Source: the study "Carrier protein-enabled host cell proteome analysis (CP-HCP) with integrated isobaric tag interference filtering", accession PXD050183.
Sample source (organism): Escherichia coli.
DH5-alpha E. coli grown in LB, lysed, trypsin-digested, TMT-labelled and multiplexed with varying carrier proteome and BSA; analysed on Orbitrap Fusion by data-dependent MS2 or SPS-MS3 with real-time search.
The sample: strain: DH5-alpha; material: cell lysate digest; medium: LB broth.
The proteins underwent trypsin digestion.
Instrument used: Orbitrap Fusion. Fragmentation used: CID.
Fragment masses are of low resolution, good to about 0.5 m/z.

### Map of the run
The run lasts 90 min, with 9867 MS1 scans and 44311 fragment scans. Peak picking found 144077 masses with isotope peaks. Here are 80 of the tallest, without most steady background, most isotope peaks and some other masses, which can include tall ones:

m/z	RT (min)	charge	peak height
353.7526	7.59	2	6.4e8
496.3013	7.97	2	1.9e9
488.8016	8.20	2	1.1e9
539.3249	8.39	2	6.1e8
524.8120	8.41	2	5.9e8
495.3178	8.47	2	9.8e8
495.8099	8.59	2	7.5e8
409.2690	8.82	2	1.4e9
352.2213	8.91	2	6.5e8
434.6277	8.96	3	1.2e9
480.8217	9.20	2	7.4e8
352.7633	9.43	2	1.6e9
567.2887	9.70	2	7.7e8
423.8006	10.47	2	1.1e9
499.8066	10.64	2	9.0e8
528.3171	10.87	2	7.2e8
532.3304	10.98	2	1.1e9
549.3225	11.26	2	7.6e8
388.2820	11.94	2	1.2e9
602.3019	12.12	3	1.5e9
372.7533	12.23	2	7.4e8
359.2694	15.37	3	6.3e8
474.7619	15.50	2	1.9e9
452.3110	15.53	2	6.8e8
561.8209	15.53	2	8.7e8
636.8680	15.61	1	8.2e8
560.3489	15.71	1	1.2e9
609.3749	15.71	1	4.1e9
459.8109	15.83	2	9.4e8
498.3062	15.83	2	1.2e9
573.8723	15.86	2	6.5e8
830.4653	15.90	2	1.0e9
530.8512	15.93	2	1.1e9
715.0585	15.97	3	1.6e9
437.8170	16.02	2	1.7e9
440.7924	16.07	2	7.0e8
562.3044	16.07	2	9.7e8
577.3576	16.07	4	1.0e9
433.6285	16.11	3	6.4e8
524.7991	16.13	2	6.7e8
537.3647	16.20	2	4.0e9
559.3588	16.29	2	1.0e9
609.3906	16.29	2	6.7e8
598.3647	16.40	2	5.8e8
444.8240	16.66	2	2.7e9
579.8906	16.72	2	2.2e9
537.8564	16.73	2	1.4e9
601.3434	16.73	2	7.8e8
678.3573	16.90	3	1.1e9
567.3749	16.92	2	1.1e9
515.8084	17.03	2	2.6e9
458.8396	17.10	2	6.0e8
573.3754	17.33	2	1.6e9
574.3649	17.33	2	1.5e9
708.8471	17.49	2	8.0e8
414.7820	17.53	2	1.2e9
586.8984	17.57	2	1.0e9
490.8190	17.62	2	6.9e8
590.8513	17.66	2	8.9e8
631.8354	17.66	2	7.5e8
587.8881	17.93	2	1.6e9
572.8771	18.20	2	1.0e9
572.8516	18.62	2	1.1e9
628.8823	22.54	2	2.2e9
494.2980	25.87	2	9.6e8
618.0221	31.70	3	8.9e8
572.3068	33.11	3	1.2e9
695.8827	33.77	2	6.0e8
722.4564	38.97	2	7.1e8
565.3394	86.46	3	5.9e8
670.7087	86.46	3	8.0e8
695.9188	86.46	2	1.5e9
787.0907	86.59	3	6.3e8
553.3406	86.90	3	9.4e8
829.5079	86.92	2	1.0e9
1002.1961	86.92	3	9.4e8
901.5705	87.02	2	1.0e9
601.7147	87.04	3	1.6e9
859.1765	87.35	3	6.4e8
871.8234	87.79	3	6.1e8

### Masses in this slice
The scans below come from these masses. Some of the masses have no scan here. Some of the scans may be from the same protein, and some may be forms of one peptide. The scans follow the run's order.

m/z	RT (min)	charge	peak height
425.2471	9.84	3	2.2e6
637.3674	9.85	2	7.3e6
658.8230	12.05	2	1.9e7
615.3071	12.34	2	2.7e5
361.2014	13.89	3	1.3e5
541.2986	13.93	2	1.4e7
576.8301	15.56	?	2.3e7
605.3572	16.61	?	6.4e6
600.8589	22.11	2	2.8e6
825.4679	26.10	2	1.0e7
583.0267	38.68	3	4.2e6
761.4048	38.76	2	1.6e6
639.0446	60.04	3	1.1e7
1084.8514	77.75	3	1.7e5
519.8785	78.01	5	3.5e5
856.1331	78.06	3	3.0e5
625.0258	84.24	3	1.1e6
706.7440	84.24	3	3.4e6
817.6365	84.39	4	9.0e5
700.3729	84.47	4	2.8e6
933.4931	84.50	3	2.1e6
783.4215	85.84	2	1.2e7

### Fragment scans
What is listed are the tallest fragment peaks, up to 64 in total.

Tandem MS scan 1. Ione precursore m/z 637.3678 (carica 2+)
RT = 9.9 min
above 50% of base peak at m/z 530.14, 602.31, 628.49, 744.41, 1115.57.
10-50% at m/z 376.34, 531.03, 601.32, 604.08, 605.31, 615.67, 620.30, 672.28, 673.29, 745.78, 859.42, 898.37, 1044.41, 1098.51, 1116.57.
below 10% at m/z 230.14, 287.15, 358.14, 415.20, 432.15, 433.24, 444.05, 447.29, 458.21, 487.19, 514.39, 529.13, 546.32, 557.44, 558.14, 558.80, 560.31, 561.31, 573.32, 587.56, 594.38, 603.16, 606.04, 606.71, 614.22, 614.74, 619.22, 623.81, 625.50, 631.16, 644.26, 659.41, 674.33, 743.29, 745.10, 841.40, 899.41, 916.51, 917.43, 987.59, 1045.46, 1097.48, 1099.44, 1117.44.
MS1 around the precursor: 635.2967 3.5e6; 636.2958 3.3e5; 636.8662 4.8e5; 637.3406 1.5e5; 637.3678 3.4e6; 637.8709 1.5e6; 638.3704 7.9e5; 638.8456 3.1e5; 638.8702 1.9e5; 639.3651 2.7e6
Leading candidate: (tmt)-GQDAAPEK(tmt), probability 99%
Protein: Xaa-Pro aminopeptidase (pepP, P15034)
Ion assignments:
287.15  b(1)
358.14  y(1)-18
376.34  y(1)
415.20  b(2)
487.19  y(2)-18
530.14  b(3)
531.03  b(3) iso1
573.32  a(4)
601.32  b(4)
602.31  y(3)
603.16  y(3) iso1
628.49  p-18^2+
644.26  a(5)
672.28  b(5)
744.41  y(5)
841.40  y(6)-18
859.42  y(6)
898.37  b(7)
899.41  b(7) iso1
987.59  y(7)

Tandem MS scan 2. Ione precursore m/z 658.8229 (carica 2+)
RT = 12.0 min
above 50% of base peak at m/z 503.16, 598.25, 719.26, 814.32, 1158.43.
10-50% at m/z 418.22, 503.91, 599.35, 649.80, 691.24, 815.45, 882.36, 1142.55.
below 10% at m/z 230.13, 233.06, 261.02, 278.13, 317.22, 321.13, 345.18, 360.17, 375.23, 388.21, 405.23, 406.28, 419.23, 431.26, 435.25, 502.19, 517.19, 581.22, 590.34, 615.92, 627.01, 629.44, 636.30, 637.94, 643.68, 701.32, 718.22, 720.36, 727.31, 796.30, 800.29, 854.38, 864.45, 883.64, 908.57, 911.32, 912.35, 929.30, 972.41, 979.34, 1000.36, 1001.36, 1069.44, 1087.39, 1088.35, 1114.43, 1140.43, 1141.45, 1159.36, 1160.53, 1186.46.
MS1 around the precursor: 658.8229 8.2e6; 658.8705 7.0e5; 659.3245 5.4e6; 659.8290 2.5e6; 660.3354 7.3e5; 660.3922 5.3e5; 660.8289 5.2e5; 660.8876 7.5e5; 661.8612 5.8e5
Leading candidate: (tmt)-SADSEYPYR, probability 99%
Protein: Xaa-Pro aminopeptidase (pepP, P15034)
Ion assignments:
317.22  b(1)
388.21  b(2)
418.22  y(3)-17
419.23  y(3)-17 iso1
435.25  y(3)
503.16  b(3)
581.22  y(4)-17
590.34  b(4)
598.25  y(4)
599.35  y(4) iso1
649.80  p-18^2+
691.24  a(5)
701.32  b(5)-18
719.26  b(5)
720.36  b(5) iso1
814.32  y(6)
815.45  y(6) iso1
854.38  a(6)
864.45  b(6)-18
882.36  b(6)
929.30  y(7)
1000.36  y(8)
1001.36  y(8) iso1
1114.43  a(8)
1142.55  b(8)

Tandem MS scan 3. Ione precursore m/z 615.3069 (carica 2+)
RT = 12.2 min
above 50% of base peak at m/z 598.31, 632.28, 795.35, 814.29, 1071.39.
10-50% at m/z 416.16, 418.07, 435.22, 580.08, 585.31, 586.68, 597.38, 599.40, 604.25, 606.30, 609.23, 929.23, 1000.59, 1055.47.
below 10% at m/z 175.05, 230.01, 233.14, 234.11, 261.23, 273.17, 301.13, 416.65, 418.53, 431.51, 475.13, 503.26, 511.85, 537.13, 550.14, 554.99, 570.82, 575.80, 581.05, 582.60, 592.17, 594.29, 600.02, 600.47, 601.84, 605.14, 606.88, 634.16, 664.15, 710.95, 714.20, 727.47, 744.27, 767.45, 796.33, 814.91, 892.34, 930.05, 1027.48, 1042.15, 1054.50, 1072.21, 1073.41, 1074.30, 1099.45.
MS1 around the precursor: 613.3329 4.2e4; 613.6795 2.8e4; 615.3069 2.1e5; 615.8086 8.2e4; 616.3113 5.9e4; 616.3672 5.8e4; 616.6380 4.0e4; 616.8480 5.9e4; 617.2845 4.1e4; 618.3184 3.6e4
Relative to scan 2, this peptide measures about 87.03 Da lighter. Shared peaks include that scan's y(3), y(4), y(6) and y(7). Shifted by that mass: that scan's b(2) to 301.13 (b(1) here), b(3) to 416.16 (b(2) here), b(4) to 503.26 (b(3) here), b(5) to 632.28 (b(4) here), b(6) to 795.35 (b(5) here).
Leading candidate: (tmt)-ADSEYPYR, probability 99%
Protein: Xaa-Pro aminopeptidase (pepP, P15034)
Ion assignments:
175.05  y(1)
273.17  a(1)
301.13  b(1)
416.16  b(2)
435.22  y(3)
503.26  b(3)
598.31  y(4)
599.40  y(4) iso1
604.25  a(4)
606.30  p-18^2+
632.28  b(4)
767.45  a(5)
795.35  b(5)
814.29  y(6)
892.34  b(6)
929.23  y(7)
930.05  y(7) iso1
1027.48  a(7)
1055.47  b(7)

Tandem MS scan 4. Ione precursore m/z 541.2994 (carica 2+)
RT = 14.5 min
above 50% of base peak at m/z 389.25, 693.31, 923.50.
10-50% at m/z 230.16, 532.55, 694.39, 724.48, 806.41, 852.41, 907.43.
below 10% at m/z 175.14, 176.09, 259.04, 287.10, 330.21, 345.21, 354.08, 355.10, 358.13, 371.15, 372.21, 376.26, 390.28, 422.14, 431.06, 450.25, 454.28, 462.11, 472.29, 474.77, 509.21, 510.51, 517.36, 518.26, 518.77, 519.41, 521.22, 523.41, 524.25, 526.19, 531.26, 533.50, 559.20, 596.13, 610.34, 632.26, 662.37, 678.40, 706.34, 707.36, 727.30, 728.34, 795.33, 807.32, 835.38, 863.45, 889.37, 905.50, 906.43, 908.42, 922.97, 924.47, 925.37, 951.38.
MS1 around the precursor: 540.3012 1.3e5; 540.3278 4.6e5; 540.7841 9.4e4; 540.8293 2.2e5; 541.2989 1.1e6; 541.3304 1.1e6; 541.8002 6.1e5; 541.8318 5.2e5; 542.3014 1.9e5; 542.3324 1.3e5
Leading candidate: (tmt)-GYAGDITR, probability 95%
Protein: Xaa-Pro aminopeptidase (pepP, P15034)
Ion assignments:
175.14  y(1)
389.25  y(3)
390.28  y(3) iso1
450.25  b(2)
521.22  b(3)
532.55  p-18^2+
632.26  y(6)
693.31  b(5)
694.39  b(5) iso1
806.41  b(6)
807.32  b(6) iso1
907.43  b(7)
908.42  b(7) iso1

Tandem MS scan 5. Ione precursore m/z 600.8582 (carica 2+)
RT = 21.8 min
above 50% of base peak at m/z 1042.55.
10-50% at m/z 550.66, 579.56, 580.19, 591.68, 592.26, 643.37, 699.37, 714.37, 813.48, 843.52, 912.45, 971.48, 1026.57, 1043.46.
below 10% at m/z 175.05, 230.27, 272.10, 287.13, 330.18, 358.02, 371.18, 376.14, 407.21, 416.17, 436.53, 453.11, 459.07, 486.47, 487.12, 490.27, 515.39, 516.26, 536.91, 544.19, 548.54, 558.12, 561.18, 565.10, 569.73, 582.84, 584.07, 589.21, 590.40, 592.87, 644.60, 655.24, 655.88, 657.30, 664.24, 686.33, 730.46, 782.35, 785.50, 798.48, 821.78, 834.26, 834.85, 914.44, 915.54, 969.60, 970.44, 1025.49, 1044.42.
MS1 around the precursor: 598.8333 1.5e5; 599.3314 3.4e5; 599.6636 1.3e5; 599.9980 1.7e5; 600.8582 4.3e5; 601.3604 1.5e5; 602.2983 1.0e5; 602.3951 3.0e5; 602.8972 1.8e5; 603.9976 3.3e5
Leading candidate: (tmt)-GAWVAVVNR, probability 99%
Protein: Outer membrane protein assembly factor BamD (bamD, P0AC04)
Ion assignments:
175.05  y(1)
272.10  y(2)-17
287.13  b(1)
330.18  a(2)
358.02  b(2)
371.18  y(3)-17
487.12  y(4)
516.26  a(3)
544.19  b(3)
592.26  p-18^2+
643.37  b(4)
657.30  y(6)
686.33  a(5)
714.37  b(5)
813.48  b(6)
843.52  y(7)
912.45  b(7)
914.44  y(8)
915.54  y(8) iso1
1026.57  b(8)

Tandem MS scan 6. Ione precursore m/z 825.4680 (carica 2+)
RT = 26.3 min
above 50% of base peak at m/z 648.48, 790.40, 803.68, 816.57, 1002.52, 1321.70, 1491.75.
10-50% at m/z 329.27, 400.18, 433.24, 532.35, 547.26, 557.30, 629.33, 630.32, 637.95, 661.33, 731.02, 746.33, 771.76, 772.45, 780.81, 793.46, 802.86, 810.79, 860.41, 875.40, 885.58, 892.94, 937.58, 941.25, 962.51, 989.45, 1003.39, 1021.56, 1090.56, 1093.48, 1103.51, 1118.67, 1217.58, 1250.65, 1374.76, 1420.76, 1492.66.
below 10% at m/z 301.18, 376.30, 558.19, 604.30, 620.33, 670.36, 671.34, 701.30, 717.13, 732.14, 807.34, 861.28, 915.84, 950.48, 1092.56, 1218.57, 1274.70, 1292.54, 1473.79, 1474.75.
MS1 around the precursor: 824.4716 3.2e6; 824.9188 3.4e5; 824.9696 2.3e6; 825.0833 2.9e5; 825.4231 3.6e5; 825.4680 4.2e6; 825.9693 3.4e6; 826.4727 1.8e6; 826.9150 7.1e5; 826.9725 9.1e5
Leading candidate: (tmt)-VAFTPDEEVGK(tmt), probability 99%
Protein: Peptidase T (pepT, P65804)
Ion assignments:
301.18  a(1)
329.27  b(1)
376.30  y(1)
400.18  b(2)
433.24  y(2)
532.35  y(3)
547.26  b(3)
620.33  a(4)
648.48  b(4)
661.33  y(4) or y(10)^2+
772.45  y(5)-18
790.40  y(5)
816.57  p-18^2+
860.41  b(6)
861.28  b(6) iso1
989.45  b(7)
1002.52  y(7)
1003.39  y(7) iso1
1090.56  a(8)
1103.51  y(8)
1118.67  b(8)
1217.58  b(9)
1218.57  b(9) iso1
1250.65  y(9)
1274.70  b(10)
1321.70  y(10)

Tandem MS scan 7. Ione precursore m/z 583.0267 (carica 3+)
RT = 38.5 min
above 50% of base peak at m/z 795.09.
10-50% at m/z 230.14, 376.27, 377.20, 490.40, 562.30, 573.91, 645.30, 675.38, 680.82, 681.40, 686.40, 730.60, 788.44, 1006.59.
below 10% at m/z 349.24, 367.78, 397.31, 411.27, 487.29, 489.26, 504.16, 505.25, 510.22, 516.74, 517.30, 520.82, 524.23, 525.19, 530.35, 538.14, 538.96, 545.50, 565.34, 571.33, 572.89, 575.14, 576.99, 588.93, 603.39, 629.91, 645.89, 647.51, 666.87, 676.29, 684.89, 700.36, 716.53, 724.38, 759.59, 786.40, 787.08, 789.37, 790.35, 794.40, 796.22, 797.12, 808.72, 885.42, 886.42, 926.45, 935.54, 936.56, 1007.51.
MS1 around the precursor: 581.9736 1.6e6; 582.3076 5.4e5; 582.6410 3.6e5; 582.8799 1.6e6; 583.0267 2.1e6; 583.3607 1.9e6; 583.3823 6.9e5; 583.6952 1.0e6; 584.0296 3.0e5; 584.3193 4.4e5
Leading candidate: (tmt)-FK(tmt)SPEEIAVLR, probability 99%
Protein: Xaa-Pro aminopeptidase (pepP, P15034)
Ion assignments:
349.24  a(1)
524.23  b(5)^2+
571.33  y(5)
576.99  p-18^3+
588.93  b(6)^2+
645.30  b(7)^2+
680.82  b(8)^2+
686.40  y(10)^2+
700.36  y(6)
716.53  b(2)-18
730.60  b(9)^2+
787.08  b(10)^2+
926.45  y(8)

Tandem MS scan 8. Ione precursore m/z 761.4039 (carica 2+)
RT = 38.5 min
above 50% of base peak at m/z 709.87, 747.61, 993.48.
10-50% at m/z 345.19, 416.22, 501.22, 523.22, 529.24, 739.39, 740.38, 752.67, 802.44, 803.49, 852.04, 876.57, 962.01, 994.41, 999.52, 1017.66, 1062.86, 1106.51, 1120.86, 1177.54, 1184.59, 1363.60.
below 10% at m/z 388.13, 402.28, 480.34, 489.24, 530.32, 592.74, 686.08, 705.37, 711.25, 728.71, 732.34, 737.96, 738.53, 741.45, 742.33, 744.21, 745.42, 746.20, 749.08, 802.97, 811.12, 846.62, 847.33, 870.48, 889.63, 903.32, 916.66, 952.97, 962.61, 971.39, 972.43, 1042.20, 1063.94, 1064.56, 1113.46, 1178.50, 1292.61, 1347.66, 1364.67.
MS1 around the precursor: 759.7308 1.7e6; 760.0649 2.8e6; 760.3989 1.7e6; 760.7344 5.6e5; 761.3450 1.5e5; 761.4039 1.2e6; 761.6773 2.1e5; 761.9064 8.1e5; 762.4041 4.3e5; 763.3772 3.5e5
Leading candidate: (tmt)-DALPLMENAYR, probability 99%
Protein: Outer membrane protein assembly factor BamD (bamD, P0AC04)
Ion assignments:
345.19  b(1)
388.13  a(2)
416.22  b(2)
501.22  a(3)
523.22  y(4)
529.24  b(3)
530.32  b(3) iso1
739.39  b(5)
752.67  p-18^2+
870.48  b(6)
993.48  y(8)
994.41  y(8) iso1
999.52  b(7)
1106.51  y(9)
1113.46  b(8)
1177.54  y(10)
1178.50  y(10) iso1
1184.59  b(9)
1347.66  b(10)

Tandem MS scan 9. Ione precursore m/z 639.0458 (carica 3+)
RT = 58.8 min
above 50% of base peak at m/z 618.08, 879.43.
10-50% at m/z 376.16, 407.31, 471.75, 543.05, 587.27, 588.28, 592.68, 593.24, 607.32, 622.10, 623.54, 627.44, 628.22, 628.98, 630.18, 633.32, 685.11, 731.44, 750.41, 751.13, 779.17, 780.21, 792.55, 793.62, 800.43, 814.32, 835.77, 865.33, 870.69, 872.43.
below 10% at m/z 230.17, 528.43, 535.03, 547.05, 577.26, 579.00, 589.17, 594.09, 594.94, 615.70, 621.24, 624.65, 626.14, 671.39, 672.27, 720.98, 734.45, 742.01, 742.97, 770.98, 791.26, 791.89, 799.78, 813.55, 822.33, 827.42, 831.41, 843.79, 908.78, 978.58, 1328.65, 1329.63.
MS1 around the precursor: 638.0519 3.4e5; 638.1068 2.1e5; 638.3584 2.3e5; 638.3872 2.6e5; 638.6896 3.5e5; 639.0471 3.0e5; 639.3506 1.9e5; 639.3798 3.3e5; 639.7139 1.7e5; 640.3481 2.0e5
Leading candidate: (tmt)-K(tmt)PEEIEALMVAAR, probability 99%
Protein: Xaa-Pro aminopeptidase (pepP, P15034)
Ion assignments:
407.31  b(3)^2+
471.75  b(4)^2+
528.43  b(5)^2+
547.05  y(5)
587.27  b(1)
593.24  b(6)^2+
633.32  p-18^3+
685.11  b(8)^2+
731.44  y(7)
750.41  b(9)^2+
800.43  b(10)^2+
813.55  b(3)
835.77  b(11)^2+
1328.65  y(12)

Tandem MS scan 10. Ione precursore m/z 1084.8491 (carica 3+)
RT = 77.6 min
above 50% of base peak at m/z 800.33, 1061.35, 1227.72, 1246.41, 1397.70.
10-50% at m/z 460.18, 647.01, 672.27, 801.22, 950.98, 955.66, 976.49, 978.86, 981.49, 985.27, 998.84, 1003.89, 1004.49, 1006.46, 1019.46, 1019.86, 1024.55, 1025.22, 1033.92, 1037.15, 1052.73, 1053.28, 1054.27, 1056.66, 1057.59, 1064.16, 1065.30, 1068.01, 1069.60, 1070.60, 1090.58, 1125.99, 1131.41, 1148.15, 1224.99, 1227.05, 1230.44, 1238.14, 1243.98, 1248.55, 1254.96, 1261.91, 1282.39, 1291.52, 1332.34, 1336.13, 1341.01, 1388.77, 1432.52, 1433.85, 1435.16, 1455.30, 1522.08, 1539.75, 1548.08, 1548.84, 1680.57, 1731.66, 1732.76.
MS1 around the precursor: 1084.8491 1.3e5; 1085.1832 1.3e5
Leading candidate: none found

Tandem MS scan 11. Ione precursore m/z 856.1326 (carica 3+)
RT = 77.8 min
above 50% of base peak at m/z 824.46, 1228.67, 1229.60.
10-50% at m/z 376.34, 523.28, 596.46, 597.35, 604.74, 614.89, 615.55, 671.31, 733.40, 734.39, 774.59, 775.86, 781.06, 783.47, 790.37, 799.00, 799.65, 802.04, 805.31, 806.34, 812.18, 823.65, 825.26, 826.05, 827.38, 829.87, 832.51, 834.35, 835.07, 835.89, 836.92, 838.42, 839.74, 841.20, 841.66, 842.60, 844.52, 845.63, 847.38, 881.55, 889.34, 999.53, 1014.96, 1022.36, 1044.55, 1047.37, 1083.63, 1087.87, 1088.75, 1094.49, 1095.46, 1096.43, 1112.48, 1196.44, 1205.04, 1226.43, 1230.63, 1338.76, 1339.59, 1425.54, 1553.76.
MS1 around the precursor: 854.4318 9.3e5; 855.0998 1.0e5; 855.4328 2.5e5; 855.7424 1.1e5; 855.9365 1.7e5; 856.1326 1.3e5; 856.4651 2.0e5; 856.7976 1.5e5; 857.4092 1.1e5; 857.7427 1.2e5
Leading candidate: (tmt)-AQATGFYGSLLPSPDVHGYK(tmt), probability 99%
Protein: L-arabinose-binding periplasmic protein (araF, P02924)
Ion assignments:
376.34  y(1)
596.46  y(3)
597.35  y(3) iso1
614.89  y(9)^2+
671.31  y(10)^2+
733.40  y(4)
734.39  y(4) iso1
805.31  b(6)
832.51  y(5)
881.55  y(14)^2+
1014.96  b(18)^2+
1044.55  y(7)
1094.49  b(9)-18
1095.46  b(9)-18 iso1
1112.48  b(9)
1228.67  y(9)
1229.60  y(9) iso1
1338.76  b(11)
1339.59  b(11) iso1

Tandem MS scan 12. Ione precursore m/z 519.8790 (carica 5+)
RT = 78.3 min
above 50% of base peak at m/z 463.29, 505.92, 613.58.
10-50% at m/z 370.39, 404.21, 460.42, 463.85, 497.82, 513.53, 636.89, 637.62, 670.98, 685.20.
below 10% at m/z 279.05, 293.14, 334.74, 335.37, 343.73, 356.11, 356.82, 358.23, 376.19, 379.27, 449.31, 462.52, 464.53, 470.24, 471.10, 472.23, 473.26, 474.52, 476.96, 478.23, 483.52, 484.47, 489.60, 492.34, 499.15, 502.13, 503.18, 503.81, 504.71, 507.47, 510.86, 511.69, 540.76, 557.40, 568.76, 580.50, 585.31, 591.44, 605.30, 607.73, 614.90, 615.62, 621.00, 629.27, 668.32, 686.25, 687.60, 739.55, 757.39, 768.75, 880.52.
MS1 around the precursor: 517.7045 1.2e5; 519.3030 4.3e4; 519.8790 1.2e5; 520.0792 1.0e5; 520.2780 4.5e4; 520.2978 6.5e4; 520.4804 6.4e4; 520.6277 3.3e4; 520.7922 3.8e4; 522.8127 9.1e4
Leading candidate: (tmt)-QNLTAPATMIDWRPVVHEMR picked at isotope +1, probability 85%
Protein: Xaa-Pro aminopeptidase (pepP, P15034)
Ion assignments:
358.23  b(1)
463.29  b(7)^2+
472.23  b(2)
585.31  b(3)
613.58  y(15)^3+
668.32  b(4)-18
670.98  y(17)^3+ or y(5)
757.39  b(5)

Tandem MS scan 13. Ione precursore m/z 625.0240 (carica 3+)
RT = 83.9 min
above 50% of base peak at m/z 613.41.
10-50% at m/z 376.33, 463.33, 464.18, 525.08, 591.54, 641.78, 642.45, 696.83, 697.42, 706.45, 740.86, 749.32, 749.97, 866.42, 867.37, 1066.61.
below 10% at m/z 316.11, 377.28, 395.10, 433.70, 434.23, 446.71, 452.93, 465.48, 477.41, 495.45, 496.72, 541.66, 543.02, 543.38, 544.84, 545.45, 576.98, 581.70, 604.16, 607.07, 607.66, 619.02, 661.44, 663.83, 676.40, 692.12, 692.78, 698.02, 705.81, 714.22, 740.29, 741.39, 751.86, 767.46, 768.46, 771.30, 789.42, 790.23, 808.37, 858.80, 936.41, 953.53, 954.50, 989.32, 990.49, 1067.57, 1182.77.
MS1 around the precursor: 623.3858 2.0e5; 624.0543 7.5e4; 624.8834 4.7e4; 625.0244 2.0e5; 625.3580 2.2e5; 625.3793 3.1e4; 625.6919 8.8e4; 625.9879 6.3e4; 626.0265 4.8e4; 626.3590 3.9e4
Leading candidate: (tmt)-FLNYVSLDTQSK(tmt), probability 99%
Protein: Peptidase T (pepT, P65804)
Ion assignments:
376.33  y(1)
463.33  y(2)
464.18  y(2) iso1
477.41  b(6)^2+
495.45  y(7)-18^2+
525.08  b(7)-18^2+
591.54  b(8)^2+ or y(3)
641.78  b(9)^2+
696.83  b(10)-18^2+
749.32  b(11)^2+ or y(11)^2+
767.46  b(4)
789.42  y(5)-18
866.42  b(5)
867.37  b(5) iso1
953.53  b(6)
1066.61  b(7)
1067.57  b(7) iso1

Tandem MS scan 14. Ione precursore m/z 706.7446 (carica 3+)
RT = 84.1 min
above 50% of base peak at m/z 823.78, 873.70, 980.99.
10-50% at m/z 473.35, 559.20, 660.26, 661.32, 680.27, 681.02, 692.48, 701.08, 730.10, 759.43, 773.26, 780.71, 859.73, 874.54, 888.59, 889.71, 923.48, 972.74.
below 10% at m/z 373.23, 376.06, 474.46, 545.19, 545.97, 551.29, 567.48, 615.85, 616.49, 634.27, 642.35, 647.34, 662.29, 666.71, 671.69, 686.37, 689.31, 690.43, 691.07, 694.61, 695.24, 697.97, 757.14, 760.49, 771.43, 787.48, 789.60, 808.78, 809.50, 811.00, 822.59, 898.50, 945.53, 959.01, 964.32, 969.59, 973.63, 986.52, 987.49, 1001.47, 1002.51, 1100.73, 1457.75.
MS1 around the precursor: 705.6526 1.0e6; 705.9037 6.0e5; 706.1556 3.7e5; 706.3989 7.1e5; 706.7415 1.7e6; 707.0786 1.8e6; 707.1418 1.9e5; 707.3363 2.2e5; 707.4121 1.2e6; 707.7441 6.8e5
Leading candidate: (tmt)-LYRPGTSILEVTGEVVR, probability 99%
Protein: Xaa-Pro aminopeptidase (pepP, P15034)
Ion assignments:
373.23  y(3)
559.20  y(5)
615.85  b(9)^2+
634.27  a(3)
642.35  y(6)-18
660.26  y(6)
680.27  y(13)^2+ or b(10)^2+
701.08  p-18^3+
730.10  b(11)^2+
759.43  y(7) or b(4)
771.43  b(12)-18^2+
780.71  b(12)^2+
873.70  b(14)^2+
888.59  y(16)^2+ or y(8)
923.48  b(15)^2+
972.74  b(16)^2+
986.52  b(7)-18
987.49  b(7)-17
1001.47  y(9)
1002.51  y(9) iso1

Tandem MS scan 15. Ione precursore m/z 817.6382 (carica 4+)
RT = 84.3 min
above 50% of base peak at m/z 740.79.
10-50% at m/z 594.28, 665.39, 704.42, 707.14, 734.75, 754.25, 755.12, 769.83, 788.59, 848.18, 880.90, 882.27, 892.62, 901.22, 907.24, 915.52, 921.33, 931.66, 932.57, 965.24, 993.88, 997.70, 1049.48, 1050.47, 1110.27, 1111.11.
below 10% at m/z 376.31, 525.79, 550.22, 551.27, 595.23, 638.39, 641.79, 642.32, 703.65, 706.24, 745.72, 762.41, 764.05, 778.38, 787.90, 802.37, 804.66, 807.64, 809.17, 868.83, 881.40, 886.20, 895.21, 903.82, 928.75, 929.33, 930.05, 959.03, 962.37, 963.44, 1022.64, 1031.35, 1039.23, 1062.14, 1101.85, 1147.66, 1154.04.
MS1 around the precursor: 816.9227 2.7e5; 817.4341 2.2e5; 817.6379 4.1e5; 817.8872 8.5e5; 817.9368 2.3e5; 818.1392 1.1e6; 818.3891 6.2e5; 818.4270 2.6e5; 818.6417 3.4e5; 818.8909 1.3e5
Leading candidate: IHAEVPADESPEMTEGYEGFYHLASMK(tmt), probability 99%
Protein: Peptidase T (pepT, P65804)
Ion assignments:
376.31  y(1)
550.22  b(5)
594.28  y(3)
638.39  b(12)^2+
641.79  y(9)^2+
665.39  y(4)
740.79  y(17)^3+
754.25  b(14)^2+
778.38  y(5)
787.90  y(11)^2+
880.90  y(13)^2+
915.52  y(6)
921.33  b(25)^3+
931.66  y(14)^2+
962.37  b(9)
993.88  b(18)^2+
1049.48  b(10)
1050.47  b(10) iso1
1110.27  y(17)^2+

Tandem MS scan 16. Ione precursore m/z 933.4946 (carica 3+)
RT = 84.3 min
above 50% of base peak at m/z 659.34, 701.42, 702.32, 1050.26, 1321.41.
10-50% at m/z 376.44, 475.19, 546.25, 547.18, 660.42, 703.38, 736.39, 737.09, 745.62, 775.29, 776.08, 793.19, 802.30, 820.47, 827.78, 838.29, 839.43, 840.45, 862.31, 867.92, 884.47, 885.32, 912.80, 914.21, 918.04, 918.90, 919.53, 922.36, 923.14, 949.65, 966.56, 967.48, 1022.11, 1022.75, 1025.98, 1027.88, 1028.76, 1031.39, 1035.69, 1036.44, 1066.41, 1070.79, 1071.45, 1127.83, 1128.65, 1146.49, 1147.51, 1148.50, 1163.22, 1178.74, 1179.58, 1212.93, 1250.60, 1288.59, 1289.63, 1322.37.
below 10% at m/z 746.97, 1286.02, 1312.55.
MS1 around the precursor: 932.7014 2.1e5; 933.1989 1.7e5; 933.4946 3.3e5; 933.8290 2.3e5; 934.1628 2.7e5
Leading candidate: (tmt)-SNDIPGAFDAANSMLVQHPEVK(tmt), probability 99%
Protein: L-arabinose-binding periplasmic protein (araF, P02924)
Ion assignments:
475.19  y(2)
546.25  b(3)
547.18  b(3) iso1
659.34  b(4)
701.42  y(4)
736.39  b(13)-18^2+
745.62  b(13)^2+
820.47  y(5)-18
838.29  y(5)
839.43  y(5) iso1
867.92  b(15)^2+
884.47  b(7) or y(14)^2+
966.56  y(6)
967.48  y(6) iso1
1022.11  y(17)^2+
1070.79  y(18)^2+
1146.49  b(9)
1178.74  y(8)
1288.59  b(11)
1289.63  b(11) iso1

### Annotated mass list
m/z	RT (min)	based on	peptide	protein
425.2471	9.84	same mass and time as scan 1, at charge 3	(tmt)-GQDAAPEK(tmt)	pepP
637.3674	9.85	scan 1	(tmt)-GQDAAPEK(tmt)	pepP
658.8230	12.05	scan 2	(tmt)-SADSEYPYR	pepP
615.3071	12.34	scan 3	(tmt)-ADSEYPYR	pepP
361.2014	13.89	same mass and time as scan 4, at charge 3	(tmt)-GYAGDITR	pepP
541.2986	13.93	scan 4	(tmt)-GYAGDITR	pepP
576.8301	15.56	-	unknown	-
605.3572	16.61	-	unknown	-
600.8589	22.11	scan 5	(tmt)-GAWVAVVNR	bamD
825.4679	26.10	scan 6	(tmt)-VAFTPDEEVGK(tmt)	pepT
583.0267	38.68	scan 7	(tmt)-FK(tmt)SPEEIAVLR	pepP
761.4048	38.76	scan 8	(tmt)-DALPLMENAYR	bamD
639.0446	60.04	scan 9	(tmt)-K(tmt)PEEIEALMVAAR	pepP
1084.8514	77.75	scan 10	unknown	-
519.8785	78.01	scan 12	(tmt)-QNLTAPATMIDWRPVVHEMR picked at isotope +1	pepP
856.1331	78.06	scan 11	(tmt)-AQATGFYGSLLPSPDVHGYK(tmt)	araF
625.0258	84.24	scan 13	(tmt)-FLNYVSLDTQSK(tmt)	pepT
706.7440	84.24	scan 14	(tmt)-LYRPGTSILEVTGEVVR	pepP
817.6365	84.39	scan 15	IHAEVPADESPEMTEGYEGFYHLASMK(tmt)	pepT
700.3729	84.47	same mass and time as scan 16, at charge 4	(tmt)-SNDIPGAFDAANSMLVQHPEVK(tmt)	araF
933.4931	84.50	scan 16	(tmt)-SNDIPGAFDAANSMLVQHPEVK(tmt)	araF
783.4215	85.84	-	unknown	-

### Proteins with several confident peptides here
- Scans 1, 2, 3, 4, 7, 9, 12 and 14: 8 peptides of Xaa-Pro aminopeptidase (pepP, P15034). These scans cover residues 37-45, 95-102, 155-174, 176-186, 268-275, 304-320 and 427-439 of its 441 residues.
- Scans 5 and 8: 2 peptides of Outer membrane protein assembly factor BamD (bamD, P0AC04). These scans cover residues 189-197 and 213-223 of its 245 residues.
- Scans 6, 13 and 15: 3 peptides of Peptidase T (pepT, P65804). These scans cover residues 8-19, 167-177 and 241-267 of its 408 residues.
- Scans 11 and 16: 2 peptides of L-arabinose-binding periplasmic protein (araF, P02924). These scans cover residues 199-220 and 266-285 of its 329 residues.